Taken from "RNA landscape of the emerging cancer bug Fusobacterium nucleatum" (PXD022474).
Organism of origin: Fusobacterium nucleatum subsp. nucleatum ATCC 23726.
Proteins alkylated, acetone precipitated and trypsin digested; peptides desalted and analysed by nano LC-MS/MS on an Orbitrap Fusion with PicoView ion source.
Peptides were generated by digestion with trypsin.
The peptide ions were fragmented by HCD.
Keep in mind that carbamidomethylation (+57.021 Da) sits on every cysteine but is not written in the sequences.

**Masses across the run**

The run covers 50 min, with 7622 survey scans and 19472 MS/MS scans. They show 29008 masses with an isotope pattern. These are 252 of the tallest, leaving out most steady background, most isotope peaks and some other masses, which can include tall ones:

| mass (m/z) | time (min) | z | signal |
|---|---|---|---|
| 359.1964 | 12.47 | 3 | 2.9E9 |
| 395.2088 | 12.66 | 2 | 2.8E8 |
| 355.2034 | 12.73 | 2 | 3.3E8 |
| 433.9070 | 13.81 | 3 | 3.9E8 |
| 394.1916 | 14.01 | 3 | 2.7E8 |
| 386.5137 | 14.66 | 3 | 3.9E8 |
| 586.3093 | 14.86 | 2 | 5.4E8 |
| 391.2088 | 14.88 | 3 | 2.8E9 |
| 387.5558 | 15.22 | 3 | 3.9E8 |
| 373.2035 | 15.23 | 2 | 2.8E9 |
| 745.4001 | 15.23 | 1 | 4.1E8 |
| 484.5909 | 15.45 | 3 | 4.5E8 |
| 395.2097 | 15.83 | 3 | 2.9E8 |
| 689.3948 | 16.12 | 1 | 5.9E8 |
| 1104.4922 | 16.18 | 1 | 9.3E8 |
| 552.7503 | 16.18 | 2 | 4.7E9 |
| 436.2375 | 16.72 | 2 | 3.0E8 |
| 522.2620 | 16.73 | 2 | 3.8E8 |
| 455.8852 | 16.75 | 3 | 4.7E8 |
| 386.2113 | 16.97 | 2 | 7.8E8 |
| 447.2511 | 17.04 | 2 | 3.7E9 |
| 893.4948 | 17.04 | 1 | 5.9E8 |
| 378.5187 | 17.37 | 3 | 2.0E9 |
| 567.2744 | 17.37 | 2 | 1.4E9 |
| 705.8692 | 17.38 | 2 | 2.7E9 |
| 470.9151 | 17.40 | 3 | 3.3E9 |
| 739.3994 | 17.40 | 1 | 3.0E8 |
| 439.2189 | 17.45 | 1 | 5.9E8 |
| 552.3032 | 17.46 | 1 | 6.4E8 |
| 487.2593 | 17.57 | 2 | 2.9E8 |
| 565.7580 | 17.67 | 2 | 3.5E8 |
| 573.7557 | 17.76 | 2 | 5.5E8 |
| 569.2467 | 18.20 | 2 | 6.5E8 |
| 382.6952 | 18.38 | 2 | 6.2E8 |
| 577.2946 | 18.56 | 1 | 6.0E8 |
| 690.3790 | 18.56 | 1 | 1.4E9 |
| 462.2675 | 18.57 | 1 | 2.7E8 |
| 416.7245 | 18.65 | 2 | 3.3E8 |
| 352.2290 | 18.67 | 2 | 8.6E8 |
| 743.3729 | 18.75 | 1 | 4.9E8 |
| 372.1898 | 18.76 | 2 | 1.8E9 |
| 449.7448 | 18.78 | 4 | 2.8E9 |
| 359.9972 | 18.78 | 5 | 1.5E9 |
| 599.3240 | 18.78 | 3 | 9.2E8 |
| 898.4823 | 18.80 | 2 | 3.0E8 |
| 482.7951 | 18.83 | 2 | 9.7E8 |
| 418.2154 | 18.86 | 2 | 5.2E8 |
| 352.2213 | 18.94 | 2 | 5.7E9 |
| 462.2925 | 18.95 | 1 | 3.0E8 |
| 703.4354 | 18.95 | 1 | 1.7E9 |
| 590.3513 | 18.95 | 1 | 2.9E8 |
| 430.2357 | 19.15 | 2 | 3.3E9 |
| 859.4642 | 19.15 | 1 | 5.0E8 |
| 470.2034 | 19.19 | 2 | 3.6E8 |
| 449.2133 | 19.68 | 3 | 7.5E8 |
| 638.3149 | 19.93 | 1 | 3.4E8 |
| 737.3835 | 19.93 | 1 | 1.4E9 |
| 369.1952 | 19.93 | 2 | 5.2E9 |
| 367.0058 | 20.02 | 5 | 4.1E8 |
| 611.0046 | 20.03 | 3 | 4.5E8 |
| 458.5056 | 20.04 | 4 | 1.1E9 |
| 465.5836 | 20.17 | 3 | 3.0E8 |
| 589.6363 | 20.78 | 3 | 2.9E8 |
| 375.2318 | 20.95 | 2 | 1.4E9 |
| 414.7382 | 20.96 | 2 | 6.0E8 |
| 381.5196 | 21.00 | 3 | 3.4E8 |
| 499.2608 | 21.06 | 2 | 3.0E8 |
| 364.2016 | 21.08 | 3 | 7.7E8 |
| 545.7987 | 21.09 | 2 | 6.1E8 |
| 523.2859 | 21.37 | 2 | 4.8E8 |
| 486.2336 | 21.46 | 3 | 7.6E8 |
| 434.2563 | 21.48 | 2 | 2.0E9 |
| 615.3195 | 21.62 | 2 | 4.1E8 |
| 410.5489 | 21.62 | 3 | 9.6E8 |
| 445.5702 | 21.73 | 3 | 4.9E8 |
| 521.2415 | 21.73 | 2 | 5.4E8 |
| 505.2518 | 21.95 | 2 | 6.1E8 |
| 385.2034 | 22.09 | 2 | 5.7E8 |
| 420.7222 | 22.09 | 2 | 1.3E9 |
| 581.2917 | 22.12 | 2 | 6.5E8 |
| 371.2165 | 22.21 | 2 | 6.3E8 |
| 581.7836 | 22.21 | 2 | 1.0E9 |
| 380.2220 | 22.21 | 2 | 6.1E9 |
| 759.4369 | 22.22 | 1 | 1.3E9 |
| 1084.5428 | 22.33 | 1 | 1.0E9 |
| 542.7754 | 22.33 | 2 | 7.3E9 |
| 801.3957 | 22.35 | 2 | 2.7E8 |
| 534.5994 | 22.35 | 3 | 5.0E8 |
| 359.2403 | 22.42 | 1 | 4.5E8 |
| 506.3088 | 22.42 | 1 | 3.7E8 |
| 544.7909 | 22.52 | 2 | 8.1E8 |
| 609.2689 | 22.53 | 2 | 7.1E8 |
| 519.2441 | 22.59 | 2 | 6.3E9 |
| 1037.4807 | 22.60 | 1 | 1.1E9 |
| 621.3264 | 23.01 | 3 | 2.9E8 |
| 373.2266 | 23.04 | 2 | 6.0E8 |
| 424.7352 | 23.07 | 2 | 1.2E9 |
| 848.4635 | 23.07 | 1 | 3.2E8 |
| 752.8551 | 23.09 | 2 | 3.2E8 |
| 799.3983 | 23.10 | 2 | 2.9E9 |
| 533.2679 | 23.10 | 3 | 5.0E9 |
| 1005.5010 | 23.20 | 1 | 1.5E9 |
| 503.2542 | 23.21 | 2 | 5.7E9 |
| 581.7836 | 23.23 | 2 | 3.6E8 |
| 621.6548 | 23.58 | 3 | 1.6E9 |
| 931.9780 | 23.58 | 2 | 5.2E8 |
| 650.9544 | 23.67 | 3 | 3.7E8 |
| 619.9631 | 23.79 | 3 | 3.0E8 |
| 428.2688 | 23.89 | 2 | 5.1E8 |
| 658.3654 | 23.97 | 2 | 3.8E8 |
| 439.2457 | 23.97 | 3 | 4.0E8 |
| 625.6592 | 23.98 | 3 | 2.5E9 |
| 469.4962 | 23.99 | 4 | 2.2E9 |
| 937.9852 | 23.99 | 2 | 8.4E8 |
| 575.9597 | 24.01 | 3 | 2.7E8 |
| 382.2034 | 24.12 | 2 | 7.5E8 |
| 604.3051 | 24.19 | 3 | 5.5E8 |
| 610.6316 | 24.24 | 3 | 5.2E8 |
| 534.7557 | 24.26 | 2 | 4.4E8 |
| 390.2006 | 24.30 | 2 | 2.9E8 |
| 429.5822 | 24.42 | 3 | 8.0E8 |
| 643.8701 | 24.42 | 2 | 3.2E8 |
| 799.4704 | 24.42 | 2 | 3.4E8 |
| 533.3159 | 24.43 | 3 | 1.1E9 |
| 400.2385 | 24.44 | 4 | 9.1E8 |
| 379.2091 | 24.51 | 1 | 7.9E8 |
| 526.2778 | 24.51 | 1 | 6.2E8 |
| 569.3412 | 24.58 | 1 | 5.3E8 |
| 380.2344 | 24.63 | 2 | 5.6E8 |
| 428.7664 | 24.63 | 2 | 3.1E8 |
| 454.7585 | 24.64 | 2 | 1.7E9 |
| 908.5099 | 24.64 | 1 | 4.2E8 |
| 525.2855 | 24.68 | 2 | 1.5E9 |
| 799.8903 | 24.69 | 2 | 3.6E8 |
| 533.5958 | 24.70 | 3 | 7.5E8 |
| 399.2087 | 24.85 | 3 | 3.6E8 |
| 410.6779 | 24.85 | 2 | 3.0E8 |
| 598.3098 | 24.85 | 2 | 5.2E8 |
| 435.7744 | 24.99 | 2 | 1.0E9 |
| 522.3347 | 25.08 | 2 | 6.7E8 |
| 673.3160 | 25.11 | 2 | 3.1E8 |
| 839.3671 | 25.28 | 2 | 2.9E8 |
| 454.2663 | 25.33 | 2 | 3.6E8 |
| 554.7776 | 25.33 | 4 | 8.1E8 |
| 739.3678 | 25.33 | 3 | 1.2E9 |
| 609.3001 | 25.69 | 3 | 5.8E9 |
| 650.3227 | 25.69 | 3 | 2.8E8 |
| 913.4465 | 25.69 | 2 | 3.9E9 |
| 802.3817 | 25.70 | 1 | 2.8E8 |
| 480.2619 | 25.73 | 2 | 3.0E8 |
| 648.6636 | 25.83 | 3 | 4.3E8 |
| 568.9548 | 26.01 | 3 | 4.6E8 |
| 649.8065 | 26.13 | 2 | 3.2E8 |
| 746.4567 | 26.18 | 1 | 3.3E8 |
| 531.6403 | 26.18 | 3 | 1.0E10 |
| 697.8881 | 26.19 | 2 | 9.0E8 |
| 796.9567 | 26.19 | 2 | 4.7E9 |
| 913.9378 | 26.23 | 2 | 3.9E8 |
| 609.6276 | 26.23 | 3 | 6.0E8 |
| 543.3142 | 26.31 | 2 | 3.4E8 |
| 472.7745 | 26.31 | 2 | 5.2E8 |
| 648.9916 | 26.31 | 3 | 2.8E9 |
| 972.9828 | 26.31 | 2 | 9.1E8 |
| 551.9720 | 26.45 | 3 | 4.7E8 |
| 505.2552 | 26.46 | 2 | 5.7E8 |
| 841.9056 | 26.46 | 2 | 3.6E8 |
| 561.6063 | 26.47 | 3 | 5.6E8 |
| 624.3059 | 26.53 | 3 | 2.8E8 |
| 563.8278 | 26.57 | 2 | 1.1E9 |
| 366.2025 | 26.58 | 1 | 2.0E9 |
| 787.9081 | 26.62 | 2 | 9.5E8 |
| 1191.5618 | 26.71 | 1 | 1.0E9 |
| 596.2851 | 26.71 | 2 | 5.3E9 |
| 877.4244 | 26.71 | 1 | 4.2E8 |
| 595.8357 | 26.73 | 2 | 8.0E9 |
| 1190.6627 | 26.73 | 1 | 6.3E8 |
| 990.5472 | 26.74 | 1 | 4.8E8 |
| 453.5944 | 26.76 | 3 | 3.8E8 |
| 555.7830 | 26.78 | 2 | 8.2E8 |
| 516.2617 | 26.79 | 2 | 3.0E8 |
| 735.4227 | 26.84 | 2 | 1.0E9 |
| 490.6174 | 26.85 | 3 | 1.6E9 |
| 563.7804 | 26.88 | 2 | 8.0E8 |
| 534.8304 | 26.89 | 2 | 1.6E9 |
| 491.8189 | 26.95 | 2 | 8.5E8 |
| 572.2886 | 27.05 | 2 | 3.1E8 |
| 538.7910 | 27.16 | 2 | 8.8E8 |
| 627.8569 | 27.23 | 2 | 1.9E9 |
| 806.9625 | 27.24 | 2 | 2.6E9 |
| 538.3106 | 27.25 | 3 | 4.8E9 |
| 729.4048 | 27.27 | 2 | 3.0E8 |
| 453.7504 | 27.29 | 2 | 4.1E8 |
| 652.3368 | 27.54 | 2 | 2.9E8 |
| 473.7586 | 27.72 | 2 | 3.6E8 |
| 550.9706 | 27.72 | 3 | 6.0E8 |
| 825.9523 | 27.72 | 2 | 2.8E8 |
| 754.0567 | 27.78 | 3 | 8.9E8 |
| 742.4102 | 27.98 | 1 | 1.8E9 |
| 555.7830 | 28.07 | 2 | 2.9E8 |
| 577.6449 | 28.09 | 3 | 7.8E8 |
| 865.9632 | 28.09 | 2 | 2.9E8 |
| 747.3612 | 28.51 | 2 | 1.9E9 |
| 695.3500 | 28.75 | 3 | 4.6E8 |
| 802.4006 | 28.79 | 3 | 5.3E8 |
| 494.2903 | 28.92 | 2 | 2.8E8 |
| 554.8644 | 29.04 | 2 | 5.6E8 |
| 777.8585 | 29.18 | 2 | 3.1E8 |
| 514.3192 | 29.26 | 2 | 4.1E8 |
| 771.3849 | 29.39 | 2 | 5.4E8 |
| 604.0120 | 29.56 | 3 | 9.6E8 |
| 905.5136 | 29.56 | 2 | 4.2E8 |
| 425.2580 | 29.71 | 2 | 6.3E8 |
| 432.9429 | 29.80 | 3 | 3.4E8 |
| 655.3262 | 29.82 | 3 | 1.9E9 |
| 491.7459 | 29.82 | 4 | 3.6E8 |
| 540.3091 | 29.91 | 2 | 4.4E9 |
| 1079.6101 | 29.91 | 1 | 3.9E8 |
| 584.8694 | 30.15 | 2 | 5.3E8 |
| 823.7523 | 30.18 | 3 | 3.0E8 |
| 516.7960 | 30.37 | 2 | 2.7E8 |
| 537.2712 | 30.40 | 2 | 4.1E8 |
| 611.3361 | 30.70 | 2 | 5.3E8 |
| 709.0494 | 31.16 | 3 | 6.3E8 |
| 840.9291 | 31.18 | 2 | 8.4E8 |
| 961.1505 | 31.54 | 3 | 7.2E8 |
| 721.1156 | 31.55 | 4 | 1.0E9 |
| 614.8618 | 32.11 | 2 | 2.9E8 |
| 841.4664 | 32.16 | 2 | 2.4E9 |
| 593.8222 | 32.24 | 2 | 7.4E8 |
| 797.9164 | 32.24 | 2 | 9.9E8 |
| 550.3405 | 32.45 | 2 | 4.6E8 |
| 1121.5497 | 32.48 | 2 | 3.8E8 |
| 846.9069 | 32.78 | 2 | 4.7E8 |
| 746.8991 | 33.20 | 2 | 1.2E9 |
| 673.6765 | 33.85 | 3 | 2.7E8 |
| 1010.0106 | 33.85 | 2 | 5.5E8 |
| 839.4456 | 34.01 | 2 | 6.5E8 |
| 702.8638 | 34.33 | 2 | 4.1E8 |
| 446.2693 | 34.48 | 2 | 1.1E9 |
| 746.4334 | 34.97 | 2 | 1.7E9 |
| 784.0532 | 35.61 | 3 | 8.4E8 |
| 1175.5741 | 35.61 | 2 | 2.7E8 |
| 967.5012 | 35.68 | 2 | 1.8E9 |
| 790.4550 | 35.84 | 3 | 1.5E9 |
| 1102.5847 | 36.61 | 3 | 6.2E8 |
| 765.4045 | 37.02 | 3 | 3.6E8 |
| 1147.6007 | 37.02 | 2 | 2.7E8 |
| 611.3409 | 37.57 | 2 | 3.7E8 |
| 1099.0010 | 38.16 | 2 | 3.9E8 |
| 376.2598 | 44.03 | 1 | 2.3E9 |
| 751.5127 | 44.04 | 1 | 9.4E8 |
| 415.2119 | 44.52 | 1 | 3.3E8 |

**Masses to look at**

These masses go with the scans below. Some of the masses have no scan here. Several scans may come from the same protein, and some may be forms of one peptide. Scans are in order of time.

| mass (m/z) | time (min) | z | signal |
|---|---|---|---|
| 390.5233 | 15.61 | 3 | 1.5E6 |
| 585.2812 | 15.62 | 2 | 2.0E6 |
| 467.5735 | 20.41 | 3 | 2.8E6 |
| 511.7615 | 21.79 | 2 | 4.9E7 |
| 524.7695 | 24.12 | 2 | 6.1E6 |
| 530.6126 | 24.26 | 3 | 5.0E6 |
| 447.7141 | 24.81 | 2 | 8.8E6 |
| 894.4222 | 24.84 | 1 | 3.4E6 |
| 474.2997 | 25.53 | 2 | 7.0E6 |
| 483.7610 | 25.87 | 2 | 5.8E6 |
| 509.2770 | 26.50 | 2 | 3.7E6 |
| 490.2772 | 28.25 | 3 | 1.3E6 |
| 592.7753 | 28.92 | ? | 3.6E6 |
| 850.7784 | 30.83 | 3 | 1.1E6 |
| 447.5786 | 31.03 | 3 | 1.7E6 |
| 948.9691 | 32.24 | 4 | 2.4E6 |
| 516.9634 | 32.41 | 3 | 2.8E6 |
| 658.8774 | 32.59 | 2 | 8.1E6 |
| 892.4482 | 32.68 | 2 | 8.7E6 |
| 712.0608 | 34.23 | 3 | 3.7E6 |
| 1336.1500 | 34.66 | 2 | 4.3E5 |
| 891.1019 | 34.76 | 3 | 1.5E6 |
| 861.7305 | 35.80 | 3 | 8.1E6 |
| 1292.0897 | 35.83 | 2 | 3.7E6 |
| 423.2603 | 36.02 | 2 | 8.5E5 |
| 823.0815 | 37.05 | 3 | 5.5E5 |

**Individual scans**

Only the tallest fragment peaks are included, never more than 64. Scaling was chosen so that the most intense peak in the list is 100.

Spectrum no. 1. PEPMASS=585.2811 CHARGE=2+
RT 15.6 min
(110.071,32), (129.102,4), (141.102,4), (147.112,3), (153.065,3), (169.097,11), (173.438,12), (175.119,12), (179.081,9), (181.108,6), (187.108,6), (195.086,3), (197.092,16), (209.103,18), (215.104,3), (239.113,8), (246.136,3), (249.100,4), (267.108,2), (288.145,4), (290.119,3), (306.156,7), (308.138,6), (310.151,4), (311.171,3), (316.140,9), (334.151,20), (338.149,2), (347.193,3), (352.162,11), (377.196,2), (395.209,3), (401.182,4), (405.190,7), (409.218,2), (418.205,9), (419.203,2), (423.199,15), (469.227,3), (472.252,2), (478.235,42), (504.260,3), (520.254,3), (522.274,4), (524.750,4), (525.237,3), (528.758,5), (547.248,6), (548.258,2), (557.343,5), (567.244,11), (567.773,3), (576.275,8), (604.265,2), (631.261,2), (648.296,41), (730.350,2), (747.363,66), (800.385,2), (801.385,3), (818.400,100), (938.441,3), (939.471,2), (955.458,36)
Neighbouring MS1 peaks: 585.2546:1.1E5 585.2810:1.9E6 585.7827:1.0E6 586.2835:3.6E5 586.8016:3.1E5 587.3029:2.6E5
Assignments: 175.119 [y1] | 418.205 [y3] | 547.248 [y4] | 648.296 [y5] | 747.363 [y6] | 818.400 [y7] | 955.458 [y8] | 478.235 [y8 2+] | 528.758 [y9 2+] | 215.104 [b2] | 352.162 [b3] | 423.199 [b4] | 401.182 [y3-NH3] | 316.140 [y5-NH3 2+] | 800.385 [y7-H2O] | 938.441 [y8-NH3] | 469.227 [y8-H2O 2+] | 197.092 [b2-H2O] | 334.151 [b3-H2O] | 405.190 [b4-H2O] | 504.260 [b5-H2O] | 187.108 [a2] | 576.275 [precursor-H2O 2+] | 181.108 [internal HA-CO] | 209.103 [internal HA] | 239.113 [internal TH] | 310.151 [internal THA] | 409.218 [internal THAV] | 110.071 [imm H]
Match: (+42.01)-ATHAVTENER
Match confidence: 85%
Close rivals: none close

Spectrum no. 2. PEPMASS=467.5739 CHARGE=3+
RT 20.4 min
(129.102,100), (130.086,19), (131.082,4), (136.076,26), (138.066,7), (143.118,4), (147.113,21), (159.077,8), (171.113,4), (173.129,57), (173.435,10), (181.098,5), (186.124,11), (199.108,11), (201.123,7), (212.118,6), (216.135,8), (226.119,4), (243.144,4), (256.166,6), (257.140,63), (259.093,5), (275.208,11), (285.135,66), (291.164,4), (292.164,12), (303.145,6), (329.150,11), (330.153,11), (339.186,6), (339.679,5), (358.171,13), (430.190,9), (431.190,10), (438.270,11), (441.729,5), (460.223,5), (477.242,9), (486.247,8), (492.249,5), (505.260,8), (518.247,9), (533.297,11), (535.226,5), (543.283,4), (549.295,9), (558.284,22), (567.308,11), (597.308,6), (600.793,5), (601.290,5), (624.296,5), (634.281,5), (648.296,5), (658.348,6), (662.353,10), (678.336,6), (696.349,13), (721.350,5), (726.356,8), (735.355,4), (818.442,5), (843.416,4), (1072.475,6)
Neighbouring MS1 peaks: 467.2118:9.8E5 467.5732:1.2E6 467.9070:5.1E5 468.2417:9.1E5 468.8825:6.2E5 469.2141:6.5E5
Assignments: 147.113 [y1] | 275.208 [y2] | 438.270 [y3] | 567.308 [y4] | 696.349 [y5] | 843.416 [y6] | 1072.475 [y8] | 600.793 [y9 2+] | 201.123 [b2] | 558.284 [b5] | 129.102 [y1-H2O] | 130.086 [y1-NH3] | 549.295 [y4-H2O] | 678.336 [y5-H2O] | 339.679 [y5-H2O 2+] | 173.129 [a2] | 358.171 [internal KND] | 136.076 [imm Y] | 601.290 [y9 2+ isotope]
Match: SIKNDFEEYKK
Match confidence: 99%
Close rivals: none close

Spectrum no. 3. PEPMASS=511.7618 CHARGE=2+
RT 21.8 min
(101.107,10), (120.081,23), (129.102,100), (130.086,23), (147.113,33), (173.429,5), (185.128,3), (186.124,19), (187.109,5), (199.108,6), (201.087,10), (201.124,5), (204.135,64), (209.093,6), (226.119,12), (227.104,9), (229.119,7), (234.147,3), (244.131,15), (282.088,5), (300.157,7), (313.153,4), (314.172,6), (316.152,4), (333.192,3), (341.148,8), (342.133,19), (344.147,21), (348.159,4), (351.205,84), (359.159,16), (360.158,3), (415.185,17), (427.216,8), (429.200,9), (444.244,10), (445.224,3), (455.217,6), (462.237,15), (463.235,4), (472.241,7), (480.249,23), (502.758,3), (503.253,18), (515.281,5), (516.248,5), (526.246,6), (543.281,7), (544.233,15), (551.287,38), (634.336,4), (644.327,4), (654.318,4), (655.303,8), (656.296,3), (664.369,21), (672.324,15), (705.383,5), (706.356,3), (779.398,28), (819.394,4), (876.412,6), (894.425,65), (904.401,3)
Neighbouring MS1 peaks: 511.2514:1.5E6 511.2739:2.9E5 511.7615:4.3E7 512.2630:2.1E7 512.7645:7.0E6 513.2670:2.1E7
Assignments: 147.113 [y1] | 204.135 [y2] | 351.205 [y3] | 480.249 [y4] | 551.287 [y5] | 664.369 [y6] | 779.398 [y7] | 894.425 [y8] | 244.131 [b2] | 359.159 [b3] | 472.241 [b4] | 543.281 [b5] | 672.324 [b6] | 819.394 [b7] | 876.412 [b8] | 129.102 [y1-H2O] | 130.086 [y1-NH3] | 186.124 [y2-H2O] | 187.109 [y2-NH3] | 333.192 [y3-H2O] | 462.237 [y4-H2O] | 226.119 [b2-H2O] | 227.104 [b2-NH3] | 341.148 [b3-H2O] | 342.133 [b3-NH3] | 455.217 [b4-NH3] | 654.318 [b6-H2O] | 655.303 [b6-NH3] | 101.107 [a1] | 644.327 [a6] | 502.758 [precursor-H2O 2+] | 503.253 [precursor-NH3 2+] | 185.128 [internal IA] | 201.087 [internal AE] | 201.124 [internal DI-CO] | 229.119 [internal DI] | 300.157 [internal DIA] | 314.172 [internal IAE] | 344.147 [internal DDI] | 348.159 [internal AEF] | 415.185 [internal DDIA] | 429.200 [internal DIAE] | 120.081 [imm F]
Match: KDDIAEFGK
Match confidence: 99%
Close rivals: none close

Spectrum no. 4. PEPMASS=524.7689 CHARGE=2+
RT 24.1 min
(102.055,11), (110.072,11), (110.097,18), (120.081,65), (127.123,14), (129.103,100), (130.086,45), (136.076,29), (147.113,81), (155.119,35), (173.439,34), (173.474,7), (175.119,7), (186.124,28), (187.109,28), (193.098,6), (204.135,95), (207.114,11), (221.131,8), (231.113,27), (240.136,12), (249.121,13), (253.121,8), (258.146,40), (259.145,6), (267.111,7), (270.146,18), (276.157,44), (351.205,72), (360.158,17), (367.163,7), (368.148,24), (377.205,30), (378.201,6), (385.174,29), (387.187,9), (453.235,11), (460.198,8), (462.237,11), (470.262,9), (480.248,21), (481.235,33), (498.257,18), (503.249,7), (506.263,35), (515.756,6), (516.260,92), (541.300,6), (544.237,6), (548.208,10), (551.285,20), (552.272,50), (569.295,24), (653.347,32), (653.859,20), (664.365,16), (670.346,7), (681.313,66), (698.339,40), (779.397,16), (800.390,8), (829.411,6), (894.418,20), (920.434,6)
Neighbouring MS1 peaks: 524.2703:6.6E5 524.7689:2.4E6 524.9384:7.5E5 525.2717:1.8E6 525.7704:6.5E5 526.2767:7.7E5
Relative to scan 3, the neutral mass is about 26.01 Da heavier. Recurring here: scan 3's y1, y2, y3, y4, y5, y6, y7 and y8. Shifted by that mass: that scan's b2 to 270.146, b3 to 385.174, b4 to 498.257, b5 to 569.295, b6 to 698.339.
Assignments: 147.113 [y1] | 204.135 [y2] | 351.205 [y3] | 480.248 [y4] | 551.285 [y5] | 664.365 [y6] | 779.397 [y7] | 894.418 [y8] | 155.119 [b1] | 270.146 [b2] | 385.174 [b3] | 498.257 [b4] | 569.295 [b5] | 698.339 [b6] | 129.103 [y1-H2O] | 130.086 [y1-NH3] | 186.124 [y2-H2O] | 187.109 [y2-NH3] | 462.237 [y4-H2O] | 253.121 [b2-NH3] | 367.163 [b3-H2O] | 368.148 [b3-NH3] | 481.235 [b4-NH3] | 552.272 [b5-NH3] | 681.313 [b6-NH3] | 127.123 [a1] | 470.262 [a4] | 541.300 [a5] | 670.346 [a6] | 516.260 [precursor-NH3 2+] | 102.055 [imm E] | 120.081 [imm F]
Match: (+26.02)-KDDIAEFGK
Match confidence: 90%
Close rivals: none close

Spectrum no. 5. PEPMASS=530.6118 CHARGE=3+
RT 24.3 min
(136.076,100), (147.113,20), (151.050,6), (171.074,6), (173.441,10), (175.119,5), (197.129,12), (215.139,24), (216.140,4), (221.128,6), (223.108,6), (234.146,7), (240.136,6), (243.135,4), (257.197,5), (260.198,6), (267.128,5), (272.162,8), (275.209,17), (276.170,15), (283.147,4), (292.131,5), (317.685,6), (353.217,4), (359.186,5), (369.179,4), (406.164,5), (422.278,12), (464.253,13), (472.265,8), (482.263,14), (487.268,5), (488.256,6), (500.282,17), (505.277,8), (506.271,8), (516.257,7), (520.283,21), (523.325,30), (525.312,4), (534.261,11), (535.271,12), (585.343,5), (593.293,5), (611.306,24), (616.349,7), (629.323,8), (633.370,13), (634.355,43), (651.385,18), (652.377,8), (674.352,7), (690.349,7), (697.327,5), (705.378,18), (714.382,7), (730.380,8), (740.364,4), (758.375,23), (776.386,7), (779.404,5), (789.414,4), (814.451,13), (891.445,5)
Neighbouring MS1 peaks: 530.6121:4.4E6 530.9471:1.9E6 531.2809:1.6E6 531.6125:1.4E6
Assignments: 147.113 [y1] | 275.209 [y2] | 422.278 [y3] | 523.325 [y4] | 651.385 [y5] | 814.451 [y6] | 674.352 [y10 2+] | 243.135 [b2] | 629.323 [b5] | 776.386 [b6] | 534.261 [b8 2+] | 257.197 [y2-H2O] | 633.370 [y5-H2O] | 634.355 [y5-NH3] | 317.685 [y5-NH3 2+] | 353.217 [b3-H2O] | 482.263 [b4-H2O] | 611.306 [b5-H2O] | 758.375 [b6-H2O] | 215.139 [a2] | 276.170 [internal FK] | 292.131 [internal YQ] | 406.164 [internal EEF] | 505.277 [internal QTFK] | 136.076 [imm Y] | 216.140 [a2 isotope]
Match: EIKEEFYQTFKK
Match confidence: 99%
Close rivals: none close

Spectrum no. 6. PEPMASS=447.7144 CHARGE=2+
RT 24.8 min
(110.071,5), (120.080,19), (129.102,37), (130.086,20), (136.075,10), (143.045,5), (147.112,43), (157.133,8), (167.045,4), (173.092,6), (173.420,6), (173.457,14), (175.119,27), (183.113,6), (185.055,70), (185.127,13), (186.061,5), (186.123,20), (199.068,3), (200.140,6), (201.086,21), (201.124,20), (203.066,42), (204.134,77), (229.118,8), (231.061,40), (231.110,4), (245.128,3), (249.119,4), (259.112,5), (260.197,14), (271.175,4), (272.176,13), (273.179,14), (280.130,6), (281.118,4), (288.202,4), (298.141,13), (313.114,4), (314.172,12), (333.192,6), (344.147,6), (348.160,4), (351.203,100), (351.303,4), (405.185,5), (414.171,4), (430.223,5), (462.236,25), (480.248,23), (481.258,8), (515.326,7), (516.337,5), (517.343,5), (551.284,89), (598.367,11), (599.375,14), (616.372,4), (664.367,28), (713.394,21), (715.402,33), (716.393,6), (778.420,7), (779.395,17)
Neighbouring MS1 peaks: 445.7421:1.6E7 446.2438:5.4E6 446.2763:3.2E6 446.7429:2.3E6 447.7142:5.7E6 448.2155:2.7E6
Relative to scan 3, this peptide measures about 128.09 Da lighter. Recurring here: that scan's y1, y2, y3, y4, y5, y6 and y7. Moved by the same mass: scan 3's b3 to 231.061 (b2 here), b4 to 344.147 (b3 here).
Assignments: 147.112 [y1] | 204.134 [y2] | 351.203 [y3] | 480.248 [y4] | 551.284 [y5] | 664.367 [y6] | 779.395 [y7] | 231.061 [b2] | 344.147 [b3] | 129.102 [y1-H2O] | 130.086 [y1-NH3] | 186.123 [y2-H2O] | 333.192 [y3-H2O] | 462.236 [y4-H2O] | 203.066 [a2] | 157.133 [internal IA-CO] | 173.092 [internal AE-CO] | 185.127 [internal IA] | 201.086 [internal AE] | 201.124 [internal DI-CO] | 229.118 [internal DI] | 314.172 [internal IAE] | 120.080 [imm F]
Match: DDIAEFGK
Match confidence: 99%
Close rivals: none close

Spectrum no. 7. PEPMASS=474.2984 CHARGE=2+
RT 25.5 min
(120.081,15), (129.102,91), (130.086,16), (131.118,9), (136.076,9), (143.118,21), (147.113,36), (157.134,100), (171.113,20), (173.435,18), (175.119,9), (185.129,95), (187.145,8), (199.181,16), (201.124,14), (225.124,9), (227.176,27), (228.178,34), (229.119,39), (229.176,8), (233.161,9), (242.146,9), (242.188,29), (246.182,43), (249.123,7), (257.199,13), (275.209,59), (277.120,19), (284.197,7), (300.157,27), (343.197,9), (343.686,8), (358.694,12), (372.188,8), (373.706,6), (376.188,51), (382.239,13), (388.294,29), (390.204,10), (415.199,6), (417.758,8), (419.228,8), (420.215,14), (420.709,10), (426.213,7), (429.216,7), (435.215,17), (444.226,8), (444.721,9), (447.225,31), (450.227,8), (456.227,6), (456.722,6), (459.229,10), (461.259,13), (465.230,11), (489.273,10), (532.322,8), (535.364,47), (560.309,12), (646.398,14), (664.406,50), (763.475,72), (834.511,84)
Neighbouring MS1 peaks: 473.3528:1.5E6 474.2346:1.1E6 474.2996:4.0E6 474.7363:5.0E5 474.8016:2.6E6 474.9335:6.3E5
Assignments: 147.113 [y1] | 275.209 [y2] | 388.294 [y3] | 535.364 [y4] | 664.406 [y5] | 763.475 [y6] | 382.239 [y6 2+] | 834.511 [y7] | 417.758 [y7 2+] | 185.129 [b2] | 284.197 [b3] | 560.309 [b5] | 129.102 [y1-H2O] | 130.086 [y1-NH3] | 257.199 [y2-H2O] | 646.398 [y5-H2O] | 157.134 [a2] | 143.118 [internal AV-CO] | 171.113 [internal AV] | 201.124 [internal VE-CO] | 229.119 [internal VE] | 242.188 [internal LK] | 249.123 [internal EF-CO] | 277.120 [internal EF] | 300.157 [internal AVE] | 376.188 [internal VEF] | 390.204 [internal EFL] | 447.225 [internal AVEF] | 489.273 [internal VEFL] | 120.081 [imm F]
Match: IAVEFLKK
Match confidence: 99%
Close rivals: none close

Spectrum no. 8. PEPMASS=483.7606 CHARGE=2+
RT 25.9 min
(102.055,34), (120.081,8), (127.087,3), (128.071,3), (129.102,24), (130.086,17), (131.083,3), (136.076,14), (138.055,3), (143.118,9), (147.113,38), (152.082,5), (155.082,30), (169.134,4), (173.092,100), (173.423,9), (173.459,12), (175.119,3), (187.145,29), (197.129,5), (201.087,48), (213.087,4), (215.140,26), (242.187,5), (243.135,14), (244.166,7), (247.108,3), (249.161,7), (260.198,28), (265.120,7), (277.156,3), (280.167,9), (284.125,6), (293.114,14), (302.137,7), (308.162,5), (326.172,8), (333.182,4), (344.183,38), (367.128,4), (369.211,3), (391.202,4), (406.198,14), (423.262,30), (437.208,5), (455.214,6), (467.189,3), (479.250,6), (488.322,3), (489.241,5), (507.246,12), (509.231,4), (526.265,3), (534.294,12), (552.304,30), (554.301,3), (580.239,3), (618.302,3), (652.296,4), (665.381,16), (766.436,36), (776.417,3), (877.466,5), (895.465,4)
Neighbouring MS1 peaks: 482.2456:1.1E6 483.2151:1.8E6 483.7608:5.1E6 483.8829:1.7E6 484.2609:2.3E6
Assignments: 147.113 [y1] | 260.198 [y2] | 423.262 [y3] | 552.304 [y4] | 665.381 [y5] | 766.436 [y6] | 201.087 [b2] | 302.137 [b3] | 129.102 [y1-H2O] | 130.086 [y1-NH3] | 242.187 [y2-H2O] | 534.294 [y4-H2O] | 877.466 [y7-H2O] | 284.125 [b3-H2O] | 173.092 [a2] | 187.145 [internal TL-CO] | 197.129 [internal TL-H2O] | 215.140 [internal TL] | 243.135 [internal LE] | 249.161 [internal YL-CO] | 265.120 [internal EY-CO] | 277.156 [internal YL] | 293.114 [internal EY] | 326.172 [internal ETL-H2O] | 344.183 [internal ETL] | 406.198 [internal LEY] | 507.246 [internal TLEY] | 102.055 [imm E] | 136.076 [imm Y]
Match: AETLEYLK
Match confidence: 99%
Close rivals: none close

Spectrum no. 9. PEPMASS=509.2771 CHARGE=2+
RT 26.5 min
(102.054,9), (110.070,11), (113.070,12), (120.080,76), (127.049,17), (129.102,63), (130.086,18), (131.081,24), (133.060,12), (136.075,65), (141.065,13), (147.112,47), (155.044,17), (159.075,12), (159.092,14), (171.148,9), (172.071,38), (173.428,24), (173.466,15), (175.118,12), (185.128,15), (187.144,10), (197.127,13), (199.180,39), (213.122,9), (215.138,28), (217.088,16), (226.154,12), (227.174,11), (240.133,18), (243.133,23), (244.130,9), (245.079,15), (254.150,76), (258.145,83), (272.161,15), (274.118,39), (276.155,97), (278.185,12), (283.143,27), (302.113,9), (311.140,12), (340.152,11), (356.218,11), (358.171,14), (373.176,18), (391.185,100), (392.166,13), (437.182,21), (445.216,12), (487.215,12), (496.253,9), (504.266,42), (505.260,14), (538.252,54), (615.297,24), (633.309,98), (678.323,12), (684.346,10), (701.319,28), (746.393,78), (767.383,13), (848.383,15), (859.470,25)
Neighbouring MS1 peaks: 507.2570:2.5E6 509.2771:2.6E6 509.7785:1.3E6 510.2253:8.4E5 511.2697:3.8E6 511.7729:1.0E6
Assignments: 147.112 [y1] | 276.155 [y2] | 391.185 [y3] | 504.266 [y4] | 633.309 [y5] | 746.393 [y6] | 859.470 [y7] | 159.075 [b2] | 272.161 [b3] | 129.102 [y1-H2O] | 130.086 [y1-NH3] | 258.145 [y2-H2O] | 373.176 [y3-H2O] | 615.297 [y5-H2O] | 141.065 [b2-H2O] | 254.150 [b3-H2O] | 131.081 [a2] | 187.144 [internal TL-CO] | 197.127 [internal TL-H2O] | 199.180 [internal LI-CO] | 215.138 [internal TL] | 227.174 [internal LI] | 243.133 [internal IE] | 356.218 [internal LIE] | 102.054 [imm E]
Match: GTLIEIDEK
Match confidence: 99%
Close rivals: none close

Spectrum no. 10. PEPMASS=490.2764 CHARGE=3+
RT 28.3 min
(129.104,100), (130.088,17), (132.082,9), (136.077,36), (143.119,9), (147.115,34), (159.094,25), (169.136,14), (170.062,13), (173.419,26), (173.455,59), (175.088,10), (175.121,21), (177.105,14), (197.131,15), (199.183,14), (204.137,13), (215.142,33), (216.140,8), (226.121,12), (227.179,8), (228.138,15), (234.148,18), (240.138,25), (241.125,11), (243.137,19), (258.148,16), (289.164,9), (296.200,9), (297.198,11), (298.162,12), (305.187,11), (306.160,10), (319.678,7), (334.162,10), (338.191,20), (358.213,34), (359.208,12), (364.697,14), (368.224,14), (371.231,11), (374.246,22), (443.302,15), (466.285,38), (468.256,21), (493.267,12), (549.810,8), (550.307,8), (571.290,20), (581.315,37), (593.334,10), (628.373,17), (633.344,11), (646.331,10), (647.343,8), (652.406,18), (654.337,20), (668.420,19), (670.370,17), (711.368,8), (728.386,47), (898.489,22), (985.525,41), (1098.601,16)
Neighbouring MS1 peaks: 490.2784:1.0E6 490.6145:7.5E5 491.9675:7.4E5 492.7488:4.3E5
Assignments: 175.121 [y1] | 338.191 [y2] | 466.285 [y3] | 581.315 [y4] | 728.386 [y5] | 364.697 [y5 2+] | 898.489 [y7] | 985.525 [y8] | 493.267 [y8 2+] | 1098.601 [y9] | 549.810 [y9 2+] | 258.148 [b2] | 371.231 [b3] | 628.373 [b6] | 711.368 [y5-NH3] | 240.138 [b2-H2O] | 241.125 [b2-NH3] | 234.148 [b4-NH3 2+] | 136.077 [imm Y] | 550.307 [y9 2+ isotope]
Match: KEILSGLFDKYR
Match confidence: 99%
Close rivals: none close

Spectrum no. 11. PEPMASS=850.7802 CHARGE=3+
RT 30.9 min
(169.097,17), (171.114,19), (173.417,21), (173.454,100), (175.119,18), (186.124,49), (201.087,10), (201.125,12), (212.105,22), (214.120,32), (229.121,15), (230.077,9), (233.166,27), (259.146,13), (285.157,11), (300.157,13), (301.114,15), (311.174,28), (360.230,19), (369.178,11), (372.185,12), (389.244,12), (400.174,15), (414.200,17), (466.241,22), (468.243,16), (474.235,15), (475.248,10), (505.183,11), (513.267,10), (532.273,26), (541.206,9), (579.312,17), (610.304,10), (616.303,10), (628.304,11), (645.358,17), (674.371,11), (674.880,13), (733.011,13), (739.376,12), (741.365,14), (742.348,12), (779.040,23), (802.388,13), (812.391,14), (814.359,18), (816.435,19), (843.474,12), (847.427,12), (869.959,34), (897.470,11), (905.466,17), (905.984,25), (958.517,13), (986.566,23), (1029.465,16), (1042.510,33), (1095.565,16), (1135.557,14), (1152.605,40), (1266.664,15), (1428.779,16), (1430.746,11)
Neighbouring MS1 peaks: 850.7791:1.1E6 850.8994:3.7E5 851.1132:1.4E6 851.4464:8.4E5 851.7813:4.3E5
Assignments: 360.230 [y3] | 475.248 [y4] | 532.273 [y5] | 645.358 [y6] | 958.517 [y9] | 1095.565 [y10] | 1152.605 [y11] | 869.959 [y16 2+] | 905.466 [y17 2+] | 171.114 [b2] | 300.157 [b3] | 414.200 [b4] | 513.267 [b5] | 628.304 [b6] | 741.365 [b7] | 1135.557 [y11-NH3] | 301.114 [internal GEN] | 311.174 [internal PNV] | 474.235 [internal PNVY]
Match: IGENVDIAPNVYIGHDVVIGN(+0.98)NVK
Match confidence: 85%
Close rivals: IGENVDIAPNVYIGHDVVIGNN(+0.98)VK [15%]
Same sequence; the site is what is uncertain.

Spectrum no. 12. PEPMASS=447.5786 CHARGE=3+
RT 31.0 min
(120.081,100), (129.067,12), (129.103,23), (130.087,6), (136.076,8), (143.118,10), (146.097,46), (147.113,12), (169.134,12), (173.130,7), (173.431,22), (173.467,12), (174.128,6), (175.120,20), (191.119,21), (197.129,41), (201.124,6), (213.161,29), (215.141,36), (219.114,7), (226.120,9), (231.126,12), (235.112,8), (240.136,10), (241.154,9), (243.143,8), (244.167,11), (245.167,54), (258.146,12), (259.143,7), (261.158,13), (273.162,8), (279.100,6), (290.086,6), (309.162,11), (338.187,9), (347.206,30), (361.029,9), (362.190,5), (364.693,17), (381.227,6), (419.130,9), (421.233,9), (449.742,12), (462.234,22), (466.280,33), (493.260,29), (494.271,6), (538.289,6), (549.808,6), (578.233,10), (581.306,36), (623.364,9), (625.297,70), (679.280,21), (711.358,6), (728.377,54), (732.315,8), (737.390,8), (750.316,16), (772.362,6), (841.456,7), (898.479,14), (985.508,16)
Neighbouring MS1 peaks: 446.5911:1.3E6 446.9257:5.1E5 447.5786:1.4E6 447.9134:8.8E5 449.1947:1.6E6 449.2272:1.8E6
Against scan 10, this peptide measures about 128.09 Da lighter. The peaks in common include scan 10's y3, y4, y5, y5 2+, y7, y8, y8 2+ and y9 2+.
Assignments: 175.120 [y1] | 338.187 [y2] | 466.280 [y3] | 581.306 [y4] | 728.377 [y5] | 364.693 [y5 2+] | 841.456 [y6] | 421.233 [y6 2+] | 898.479 [y7] | 449.742 [y7 2+] | 985.508 [y8] | 493.260 [y8 2+] | 549.808 [y9 2+] | 711.358 [y5-NH3] | 215.141 [a2] | 240.136 [internal LSG-H2O] | 258.146 [internal LSG] | 120.081 [imm F] | 136.076 [imm Y]
Match: EILSGLFDKYR
Match confidence: 99%
Close rivals: none close

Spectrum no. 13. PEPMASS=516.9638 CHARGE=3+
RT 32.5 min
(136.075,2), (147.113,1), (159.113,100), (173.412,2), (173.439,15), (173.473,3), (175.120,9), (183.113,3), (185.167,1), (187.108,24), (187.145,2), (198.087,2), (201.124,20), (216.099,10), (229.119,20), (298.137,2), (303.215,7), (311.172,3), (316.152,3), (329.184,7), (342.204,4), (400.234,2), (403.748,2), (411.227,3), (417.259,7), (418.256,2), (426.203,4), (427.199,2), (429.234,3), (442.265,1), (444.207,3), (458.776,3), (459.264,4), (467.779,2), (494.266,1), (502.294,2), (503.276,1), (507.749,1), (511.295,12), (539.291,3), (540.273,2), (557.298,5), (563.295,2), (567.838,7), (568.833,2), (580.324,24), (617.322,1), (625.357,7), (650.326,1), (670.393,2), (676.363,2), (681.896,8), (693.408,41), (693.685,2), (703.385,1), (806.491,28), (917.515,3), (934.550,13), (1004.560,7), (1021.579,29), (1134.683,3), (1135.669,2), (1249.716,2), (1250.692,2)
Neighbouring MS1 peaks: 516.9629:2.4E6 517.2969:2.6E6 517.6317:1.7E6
Assignments: 175.120 [y1] | 303.215 [y2] | 417.259 [y3] | 580.324 [y4] | 693.408 [y5] | 806.491 [y6] | 403.748 [y6 2+] | 934.550 [y7] | 467.779 [y7 2+] | 1021.579 [y8] | 511.295 [y8 2+] | 567.838 [y9 2+] | 625.357 [y10 2+] | 681.896 [y11 2+] | 187.108 [b2] | 400.234 [y3-NH3] | 563.295 [y4-NH3] | 917.515 [y7-NH3] | 459.264 [y7-NH3 2+] | 1004.560 [y8-NH3] | 502.294 [y8-H2O 2+] | 159.113 [a2] | 183.113 [internal IS-H2O] | 198.087 [internal SQ-H2O] | 201.124 [internal IS] | 216.099 [internal SQ] | 229.119 [internal LD] | 311.172 [internal ISQ-H2O] | 316.152 [internal DIS] | 329.184 [internal ISQ] | 342.204 [internal LDI] | 429.234 [internal LDIS] | 442.265 [internal ISQI] | 136.075 [imm Y]
Match: SVLDISQILYNKR
Match confidence: 99%
Close rivals: none close

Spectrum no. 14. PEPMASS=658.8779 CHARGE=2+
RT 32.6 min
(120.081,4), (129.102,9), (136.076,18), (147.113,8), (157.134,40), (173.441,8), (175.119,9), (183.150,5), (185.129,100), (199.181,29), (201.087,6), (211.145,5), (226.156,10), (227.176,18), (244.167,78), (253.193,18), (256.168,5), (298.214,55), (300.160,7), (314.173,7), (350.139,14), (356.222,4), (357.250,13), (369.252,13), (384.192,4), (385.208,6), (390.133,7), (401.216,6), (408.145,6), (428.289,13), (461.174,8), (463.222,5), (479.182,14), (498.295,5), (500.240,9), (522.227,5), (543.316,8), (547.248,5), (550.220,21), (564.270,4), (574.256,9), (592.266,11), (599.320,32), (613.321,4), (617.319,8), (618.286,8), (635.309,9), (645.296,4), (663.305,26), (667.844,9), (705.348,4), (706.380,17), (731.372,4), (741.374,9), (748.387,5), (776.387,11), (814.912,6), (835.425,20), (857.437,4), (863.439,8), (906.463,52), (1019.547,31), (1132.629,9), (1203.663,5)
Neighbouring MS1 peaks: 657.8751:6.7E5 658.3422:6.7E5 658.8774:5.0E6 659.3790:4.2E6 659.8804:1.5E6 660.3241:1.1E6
Assignments: 147.113 [y1] | 244.167 [y2] | 357.250 [y3] | 428.289 [y4] | 543.316 [y5] | 706.380 [y6] | 835.425 [y7] | 906.463 [y8] | 1019.547 [y9] | 1132.629 [y10] | 1203.663 [y11] | 185.129 [b2] | 298.214 [b3] | 129.102 [y1-H2O] | 226.156 [y2-H2O] | 157.134 [a2] | 183.150 [internal LP-CO] | 199.181 [internal IL-CO] | 201.087 [internal AE] | 211.145 [internal LP] | 227.176 [internal IL] | 314.173 [internal LAE] | 350.139 [internal YDA] | 369.252 [internal AILA] | 390.133 [internal EYD-H2O] | 408.145 [internal EYD] | 463.222 [internal YDAL] | 479.182 [internal AEYD] | 136.076 [imm Y]
Match: IAILAEYDALPK
Match confidence: 99%
Close rivals: none close

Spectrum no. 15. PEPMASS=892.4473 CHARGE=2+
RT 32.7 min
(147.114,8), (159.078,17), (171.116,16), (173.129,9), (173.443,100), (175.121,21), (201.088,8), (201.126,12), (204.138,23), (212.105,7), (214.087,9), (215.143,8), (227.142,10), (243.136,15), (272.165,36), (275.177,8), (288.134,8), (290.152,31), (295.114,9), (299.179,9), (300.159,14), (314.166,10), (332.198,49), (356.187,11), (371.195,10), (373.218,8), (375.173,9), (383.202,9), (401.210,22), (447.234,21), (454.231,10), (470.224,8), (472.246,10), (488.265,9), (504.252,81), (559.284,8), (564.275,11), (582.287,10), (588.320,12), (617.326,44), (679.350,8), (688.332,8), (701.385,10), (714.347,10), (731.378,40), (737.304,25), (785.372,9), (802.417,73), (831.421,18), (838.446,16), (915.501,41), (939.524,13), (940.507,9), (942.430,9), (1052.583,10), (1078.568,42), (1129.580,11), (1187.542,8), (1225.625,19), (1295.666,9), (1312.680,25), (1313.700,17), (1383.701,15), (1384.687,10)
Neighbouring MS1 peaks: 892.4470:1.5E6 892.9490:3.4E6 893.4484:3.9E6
Assignments: 147.114 [y1] | 204.138 [y2] | 275.177 [y3] | 332.198 [y4] | 447.234 [y5] | 504.252 [y6] | 617.326 [y7] | 731.378 [y8] | 802.417 [y9] | 915.501 [y10] | 1078.568 [y11] | 1225.625 [y12] | 1312.680 [y13] | 1383.701 [y14] | 159.078 [b2] | 272.165 [b3] | 401.210 [b4] | 472.246 [b5] | 559.284 [b6] | 714.347 [y8-NH3] | 1295.666 [y13-NH3] | 383.202 [b4-H2O] | 454.231 [b5-H2O] | 688.332 [b7-H2O] | 171.116 [internal GL] | 201.088 [internal EA] | 215.143 [internal LE-CO] | 243.136 [internal LE] | 300.159 [internal GLE] | 371.195 [internal GLEA]
Match: TGLEASFYIANIGDGAGK
Match confidence: 99%
Close rivals: none close

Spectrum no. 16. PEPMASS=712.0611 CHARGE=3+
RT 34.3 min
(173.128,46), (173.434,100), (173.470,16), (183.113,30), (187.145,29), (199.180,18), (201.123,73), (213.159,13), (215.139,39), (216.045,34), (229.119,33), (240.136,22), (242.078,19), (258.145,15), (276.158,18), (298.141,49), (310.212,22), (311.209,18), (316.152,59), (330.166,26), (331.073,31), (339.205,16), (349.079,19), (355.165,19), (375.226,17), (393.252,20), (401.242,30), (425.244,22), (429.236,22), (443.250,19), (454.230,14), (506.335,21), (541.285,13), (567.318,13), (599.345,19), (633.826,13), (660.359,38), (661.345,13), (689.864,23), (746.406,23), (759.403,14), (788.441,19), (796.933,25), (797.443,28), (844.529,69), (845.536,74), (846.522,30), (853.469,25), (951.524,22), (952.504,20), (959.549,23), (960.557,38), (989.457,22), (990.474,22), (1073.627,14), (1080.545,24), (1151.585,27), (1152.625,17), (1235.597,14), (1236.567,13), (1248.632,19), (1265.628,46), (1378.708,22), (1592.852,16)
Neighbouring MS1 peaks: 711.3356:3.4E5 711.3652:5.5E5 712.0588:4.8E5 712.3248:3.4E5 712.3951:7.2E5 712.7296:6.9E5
Assignments: 276.158 [y2] | 375.226 [y3] | 660.359 [y6] | 788.441 [y7] | 951.524 [y8] | 1080.545 [y9] | 1151.585 [y10] | 1265.628 [y11] | 1378.708 [y12] | 689.864 [y12 2+] | 746.406 [y13 2+] | 1592.852 [y14] | 796.933 [y14 2+] | 853.469 [y15 2+] | 201.123 [b2] | 316.152 [b3] | 429.236 [b4] | 258.145 [y2-H2O] | 1248.632 [y11-NH3] | 183.113 [b2-H2O] | 298.141 [b3-H2O] | 173.128 [a2] | 401.242 [a4] | 330.166 [internal TDI] | 443.250 [internal TDII]
Match: VTDIITLLNAEYKGEVVEK
Match confidence: 99%
Close rivals: none close

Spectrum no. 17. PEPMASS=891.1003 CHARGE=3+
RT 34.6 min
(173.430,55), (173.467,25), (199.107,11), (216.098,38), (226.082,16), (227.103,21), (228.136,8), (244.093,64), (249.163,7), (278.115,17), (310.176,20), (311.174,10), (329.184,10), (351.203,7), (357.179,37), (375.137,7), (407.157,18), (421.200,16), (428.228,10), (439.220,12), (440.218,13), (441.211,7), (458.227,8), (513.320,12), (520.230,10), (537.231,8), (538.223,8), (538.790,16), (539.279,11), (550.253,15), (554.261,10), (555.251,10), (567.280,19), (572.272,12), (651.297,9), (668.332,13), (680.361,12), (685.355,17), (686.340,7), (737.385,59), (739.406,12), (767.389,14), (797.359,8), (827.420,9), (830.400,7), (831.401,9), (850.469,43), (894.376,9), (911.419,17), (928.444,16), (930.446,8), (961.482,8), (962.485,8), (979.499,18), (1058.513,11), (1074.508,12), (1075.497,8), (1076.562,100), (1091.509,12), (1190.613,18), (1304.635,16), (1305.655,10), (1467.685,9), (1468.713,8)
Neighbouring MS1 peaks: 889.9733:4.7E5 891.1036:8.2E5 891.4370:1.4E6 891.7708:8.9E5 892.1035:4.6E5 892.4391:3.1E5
Assignments: 310.176 [y2] | 439.220 [y3] | 567.280 [y4] | 680.361 [y5] | 737.385 [y6] | 850.469 [y7] | 979.499 [y8] | 1076.562 [y9] | 538.790 [y9 2+] | 1190.613 [y10] | 1304.635 [y11] | 244.093 [b2] | 357.179 [b3] | 458.227 [b4] | 572.272 [b5] | 685.355 [b6] | 928.444 [b8] | 1091.509 [b9] | 550.253 [y4-NH3] | 962.485 [y8-NH3] | 226.082 [b2-H2O] | 440.218 [b4-H2O] | 554.261 [b5-H2O] | 555.251 [b5-NH3] | 668.332 [b6-NH3] | 911.419 [b8-NH3] | 216.098 [a2] | 329.184 [a3] | 199.107 [internal PE-CO] | 227.103 [internal PE] | 228.136 [internal NL] | 278.115 [internal YN] | 407.157 [internal NEY]
Match: NELTNLNEYLYNNPELGLQEYK
Match confidence: 99%
Close rivals: none close

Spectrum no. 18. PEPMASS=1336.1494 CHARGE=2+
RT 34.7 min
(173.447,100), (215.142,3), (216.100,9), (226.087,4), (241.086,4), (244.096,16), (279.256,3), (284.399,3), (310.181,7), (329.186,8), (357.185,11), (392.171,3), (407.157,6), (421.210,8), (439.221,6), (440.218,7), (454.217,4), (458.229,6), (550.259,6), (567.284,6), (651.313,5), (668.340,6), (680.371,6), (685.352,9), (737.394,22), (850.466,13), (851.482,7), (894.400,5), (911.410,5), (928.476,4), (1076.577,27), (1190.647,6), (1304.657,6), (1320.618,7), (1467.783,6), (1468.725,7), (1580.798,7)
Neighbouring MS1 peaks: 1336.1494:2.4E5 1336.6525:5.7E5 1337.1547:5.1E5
Same neutral mass as scan 17, in a different charge state and at about the same time. Shared peaks include scan 17's y2, y3, y4, y5, y6, y7, y9 and y11.
Assignments: 310.181 [y2] | 439.221 [y3] | 567.284 [y4] | 680.371 [y5] | 737.394 [y6] | 850.466 [y7] | 1076.577 [y9] | 1304.657 [y11] | 1580.798 [y13] | 244.096 [b2] | 357.185 [b3] | 458.229 [b4] | 685.352 [b6] | 421.210 [y3-H2O] | 550.259 [y4-NH3] | 226.087 [b2-H2O] | 440.218 [b4-H2O] | 668.340 [b6-NH3] | 911.410 [b8-NH3] | 216.100 [a2] | 329.186 [a3] | 215.142 [internal LT] | 407.157 [internal NEY]
Match: NELTNLNEYLYNNPELGLQEYK
Match confidence: 99%
Close rivals: none close

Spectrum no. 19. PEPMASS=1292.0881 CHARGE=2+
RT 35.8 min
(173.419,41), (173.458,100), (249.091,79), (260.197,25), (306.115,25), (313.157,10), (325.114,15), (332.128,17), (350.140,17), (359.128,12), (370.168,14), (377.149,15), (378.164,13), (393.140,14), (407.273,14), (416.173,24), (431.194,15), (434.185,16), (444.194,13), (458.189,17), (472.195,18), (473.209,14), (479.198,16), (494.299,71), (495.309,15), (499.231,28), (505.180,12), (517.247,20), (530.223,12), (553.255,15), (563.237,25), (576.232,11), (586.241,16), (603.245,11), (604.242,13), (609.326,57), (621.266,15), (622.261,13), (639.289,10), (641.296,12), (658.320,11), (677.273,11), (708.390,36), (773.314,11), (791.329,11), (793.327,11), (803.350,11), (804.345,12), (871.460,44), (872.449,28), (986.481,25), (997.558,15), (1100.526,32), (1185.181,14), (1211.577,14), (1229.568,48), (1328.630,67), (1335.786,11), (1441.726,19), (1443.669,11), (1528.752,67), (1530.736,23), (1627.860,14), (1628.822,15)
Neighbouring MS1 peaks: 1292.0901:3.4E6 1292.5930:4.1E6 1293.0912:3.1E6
Assignments: 260.197 [y2] | 407.273 [y3] | 494.299 [y4] | 609.326 [y5] | 708.390 [y6] | 871.460 [y7] | 986.481 [y8] | 1100.526 [y9] | 1229.568 [y10] | 1328.630 [y11] | 1441.726 [y12] | 1528.752 [y13] | 249.091 [b2] | 306.115 [b3] | 377.149 [b4] | 1211.577 [y10-H2O] | 563.237 [b6-H2O] | 677.273 [b8-H2O] | 378.164 [internal DYV] | 393.140 [internal NDY] | 458.189 [internal VEND]
Match: M(+15.99)TGAGFGGCTVSIVENDYVDSFIK
Match confidence: 99%
Close rivals: none close

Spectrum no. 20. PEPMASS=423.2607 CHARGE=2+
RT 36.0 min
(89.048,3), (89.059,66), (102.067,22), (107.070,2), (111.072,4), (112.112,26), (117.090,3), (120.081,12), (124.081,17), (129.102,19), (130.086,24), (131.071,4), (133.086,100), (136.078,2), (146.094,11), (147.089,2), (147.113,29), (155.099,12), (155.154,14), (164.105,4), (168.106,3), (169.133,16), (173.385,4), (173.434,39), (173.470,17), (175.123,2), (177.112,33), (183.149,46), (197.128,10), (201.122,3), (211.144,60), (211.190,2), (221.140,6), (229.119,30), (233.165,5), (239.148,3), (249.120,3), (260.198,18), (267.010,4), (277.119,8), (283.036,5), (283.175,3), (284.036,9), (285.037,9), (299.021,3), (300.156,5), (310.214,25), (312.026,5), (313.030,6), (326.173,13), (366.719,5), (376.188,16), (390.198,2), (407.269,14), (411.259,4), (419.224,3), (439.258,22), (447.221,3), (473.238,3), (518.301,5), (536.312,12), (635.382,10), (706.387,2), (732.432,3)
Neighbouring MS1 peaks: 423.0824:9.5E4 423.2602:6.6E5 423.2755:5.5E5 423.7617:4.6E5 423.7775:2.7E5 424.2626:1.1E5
Assignments: none
Match: unassigned

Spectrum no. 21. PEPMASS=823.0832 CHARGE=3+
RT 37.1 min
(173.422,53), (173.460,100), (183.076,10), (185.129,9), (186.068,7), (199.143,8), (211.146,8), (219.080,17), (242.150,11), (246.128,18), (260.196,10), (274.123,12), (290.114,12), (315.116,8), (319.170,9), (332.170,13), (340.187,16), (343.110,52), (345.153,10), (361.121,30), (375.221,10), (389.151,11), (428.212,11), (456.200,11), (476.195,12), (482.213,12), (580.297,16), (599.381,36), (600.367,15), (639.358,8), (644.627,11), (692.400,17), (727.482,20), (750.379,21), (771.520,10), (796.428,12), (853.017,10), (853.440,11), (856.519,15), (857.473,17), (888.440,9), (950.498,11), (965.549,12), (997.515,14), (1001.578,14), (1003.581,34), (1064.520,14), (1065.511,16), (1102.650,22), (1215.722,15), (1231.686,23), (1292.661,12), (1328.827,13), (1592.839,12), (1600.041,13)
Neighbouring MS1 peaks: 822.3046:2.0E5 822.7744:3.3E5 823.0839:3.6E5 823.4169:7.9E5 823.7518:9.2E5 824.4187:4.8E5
Assignments: 260.196 [y2] | 599.381 [y5] | 727.482 [y6] | 856.519 [y7] | 1003.581 [y8] | 1231.686 [y10] | 796.428 [y13 2+] | 997.515 [y17 2+] | 361.121 [b3] | 183.076 [b2-H2O] | 343.110 [b3-H2O] | 456.200 [b4-H2O] | 340.187 [internal PEI] | 389.151 [internal CLD]
Match: EACLAM(+15.99)ALSCLDIFEKPEILK
Match confidence: 90%
Close rivals: none close

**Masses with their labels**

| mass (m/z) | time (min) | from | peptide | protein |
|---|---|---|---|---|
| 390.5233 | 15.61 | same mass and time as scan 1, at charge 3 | (+42.01)-ATHAVTENER | galK |
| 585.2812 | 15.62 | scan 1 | (+42.01)-ATHAVTENER | galK |
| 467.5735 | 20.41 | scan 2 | SIKNDFEEYKK | Uncharacterized protein (D5R9Y1) |
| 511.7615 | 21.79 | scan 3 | KDDIAEFGK | galK |
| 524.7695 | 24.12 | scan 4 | (+26.02)-KDDIAEFGK | galK |
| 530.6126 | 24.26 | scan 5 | EIKEEFYQTFKK | amaA |
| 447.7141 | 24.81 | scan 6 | DDIAEFGK | galK |
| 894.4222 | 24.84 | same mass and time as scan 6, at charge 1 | DDIAEFGK | galK |
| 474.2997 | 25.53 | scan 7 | IAVEFLKK | galK |
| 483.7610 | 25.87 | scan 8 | AETLEYLK | amaA |
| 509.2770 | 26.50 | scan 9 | GTLIEIDEK | Uncharacterized protein (D5R9Y1) |
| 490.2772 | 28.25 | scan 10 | KEILSGLFDKYR | amaA |
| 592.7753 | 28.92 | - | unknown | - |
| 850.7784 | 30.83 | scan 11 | IGENVDIAPNVYIGHDVVIGN(+0.98)NVK (site uncertain) | lpxD |
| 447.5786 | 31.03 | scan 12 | EILSGLFDKYR | amaA |
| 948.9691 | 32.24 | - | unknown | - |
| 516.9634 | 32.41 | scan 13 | SVLDISQILYNKR | Uncharacterized protein (D5R9Y1) |
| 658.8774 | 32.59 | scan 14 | IAILAEYDALPK | amaA |
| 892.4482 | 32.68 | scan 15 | TGLEASFYIANIGDGAGK | galK |
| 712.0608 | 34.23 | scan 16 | VTDIITLLNAEYKGEVVEK | lpxD |
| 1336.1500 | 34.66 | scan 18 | NELTNLNEYLYNNPELGLQEYK | amaA |
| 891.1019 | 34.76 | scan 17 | NELTNLNEYLYNNPELGLQEYK | amaA |
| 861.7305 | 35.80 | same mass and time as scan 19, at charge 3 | M(+15.99)TGAGFGGCTVSIVENDYVDSFIK | galK |
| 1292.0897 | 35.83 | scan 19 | M(+15.99)TGAGFGGCTVSIVENDYVDSFIK | galK |
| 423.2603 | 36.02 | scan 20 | unknown | - |
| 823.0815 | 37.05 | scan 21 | EACLAM(+15.99)ALSCLDIFEKPEILK | amaA |

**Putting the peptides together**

- Scans 1, 3, 4, 6, 7, 15 and 19: 6 peptides of Galactokinase (galK, Q8RHD0). These scans cover residues 272-281, 284-299, 337-360 and 370-387 of its 389 residues.
- Scans 2, 9 and 13: 3 peptides of Uncharacterized protein (HMPREF0397_0016, D5R9Y1). These scans cover residues 61-71 and 175-196 of its 370 residues.
- Scans 5, 8, 10, 12, 14, 17, 18 and 21: 7 peptides of Peptidase M20 domain-containing protein 2 (amaA, D5RD34). These scans cover residues 5-38, 77-88, 244-251 and 360-392 of its 392 residues.
- Scans 11 and 16: 2 peptides of UDP-3-O-acylglucosamine N-acyltransferase (lpxD, Q8R6D9). These scans cover residues 5-23 and 108-131 of its 332 residues.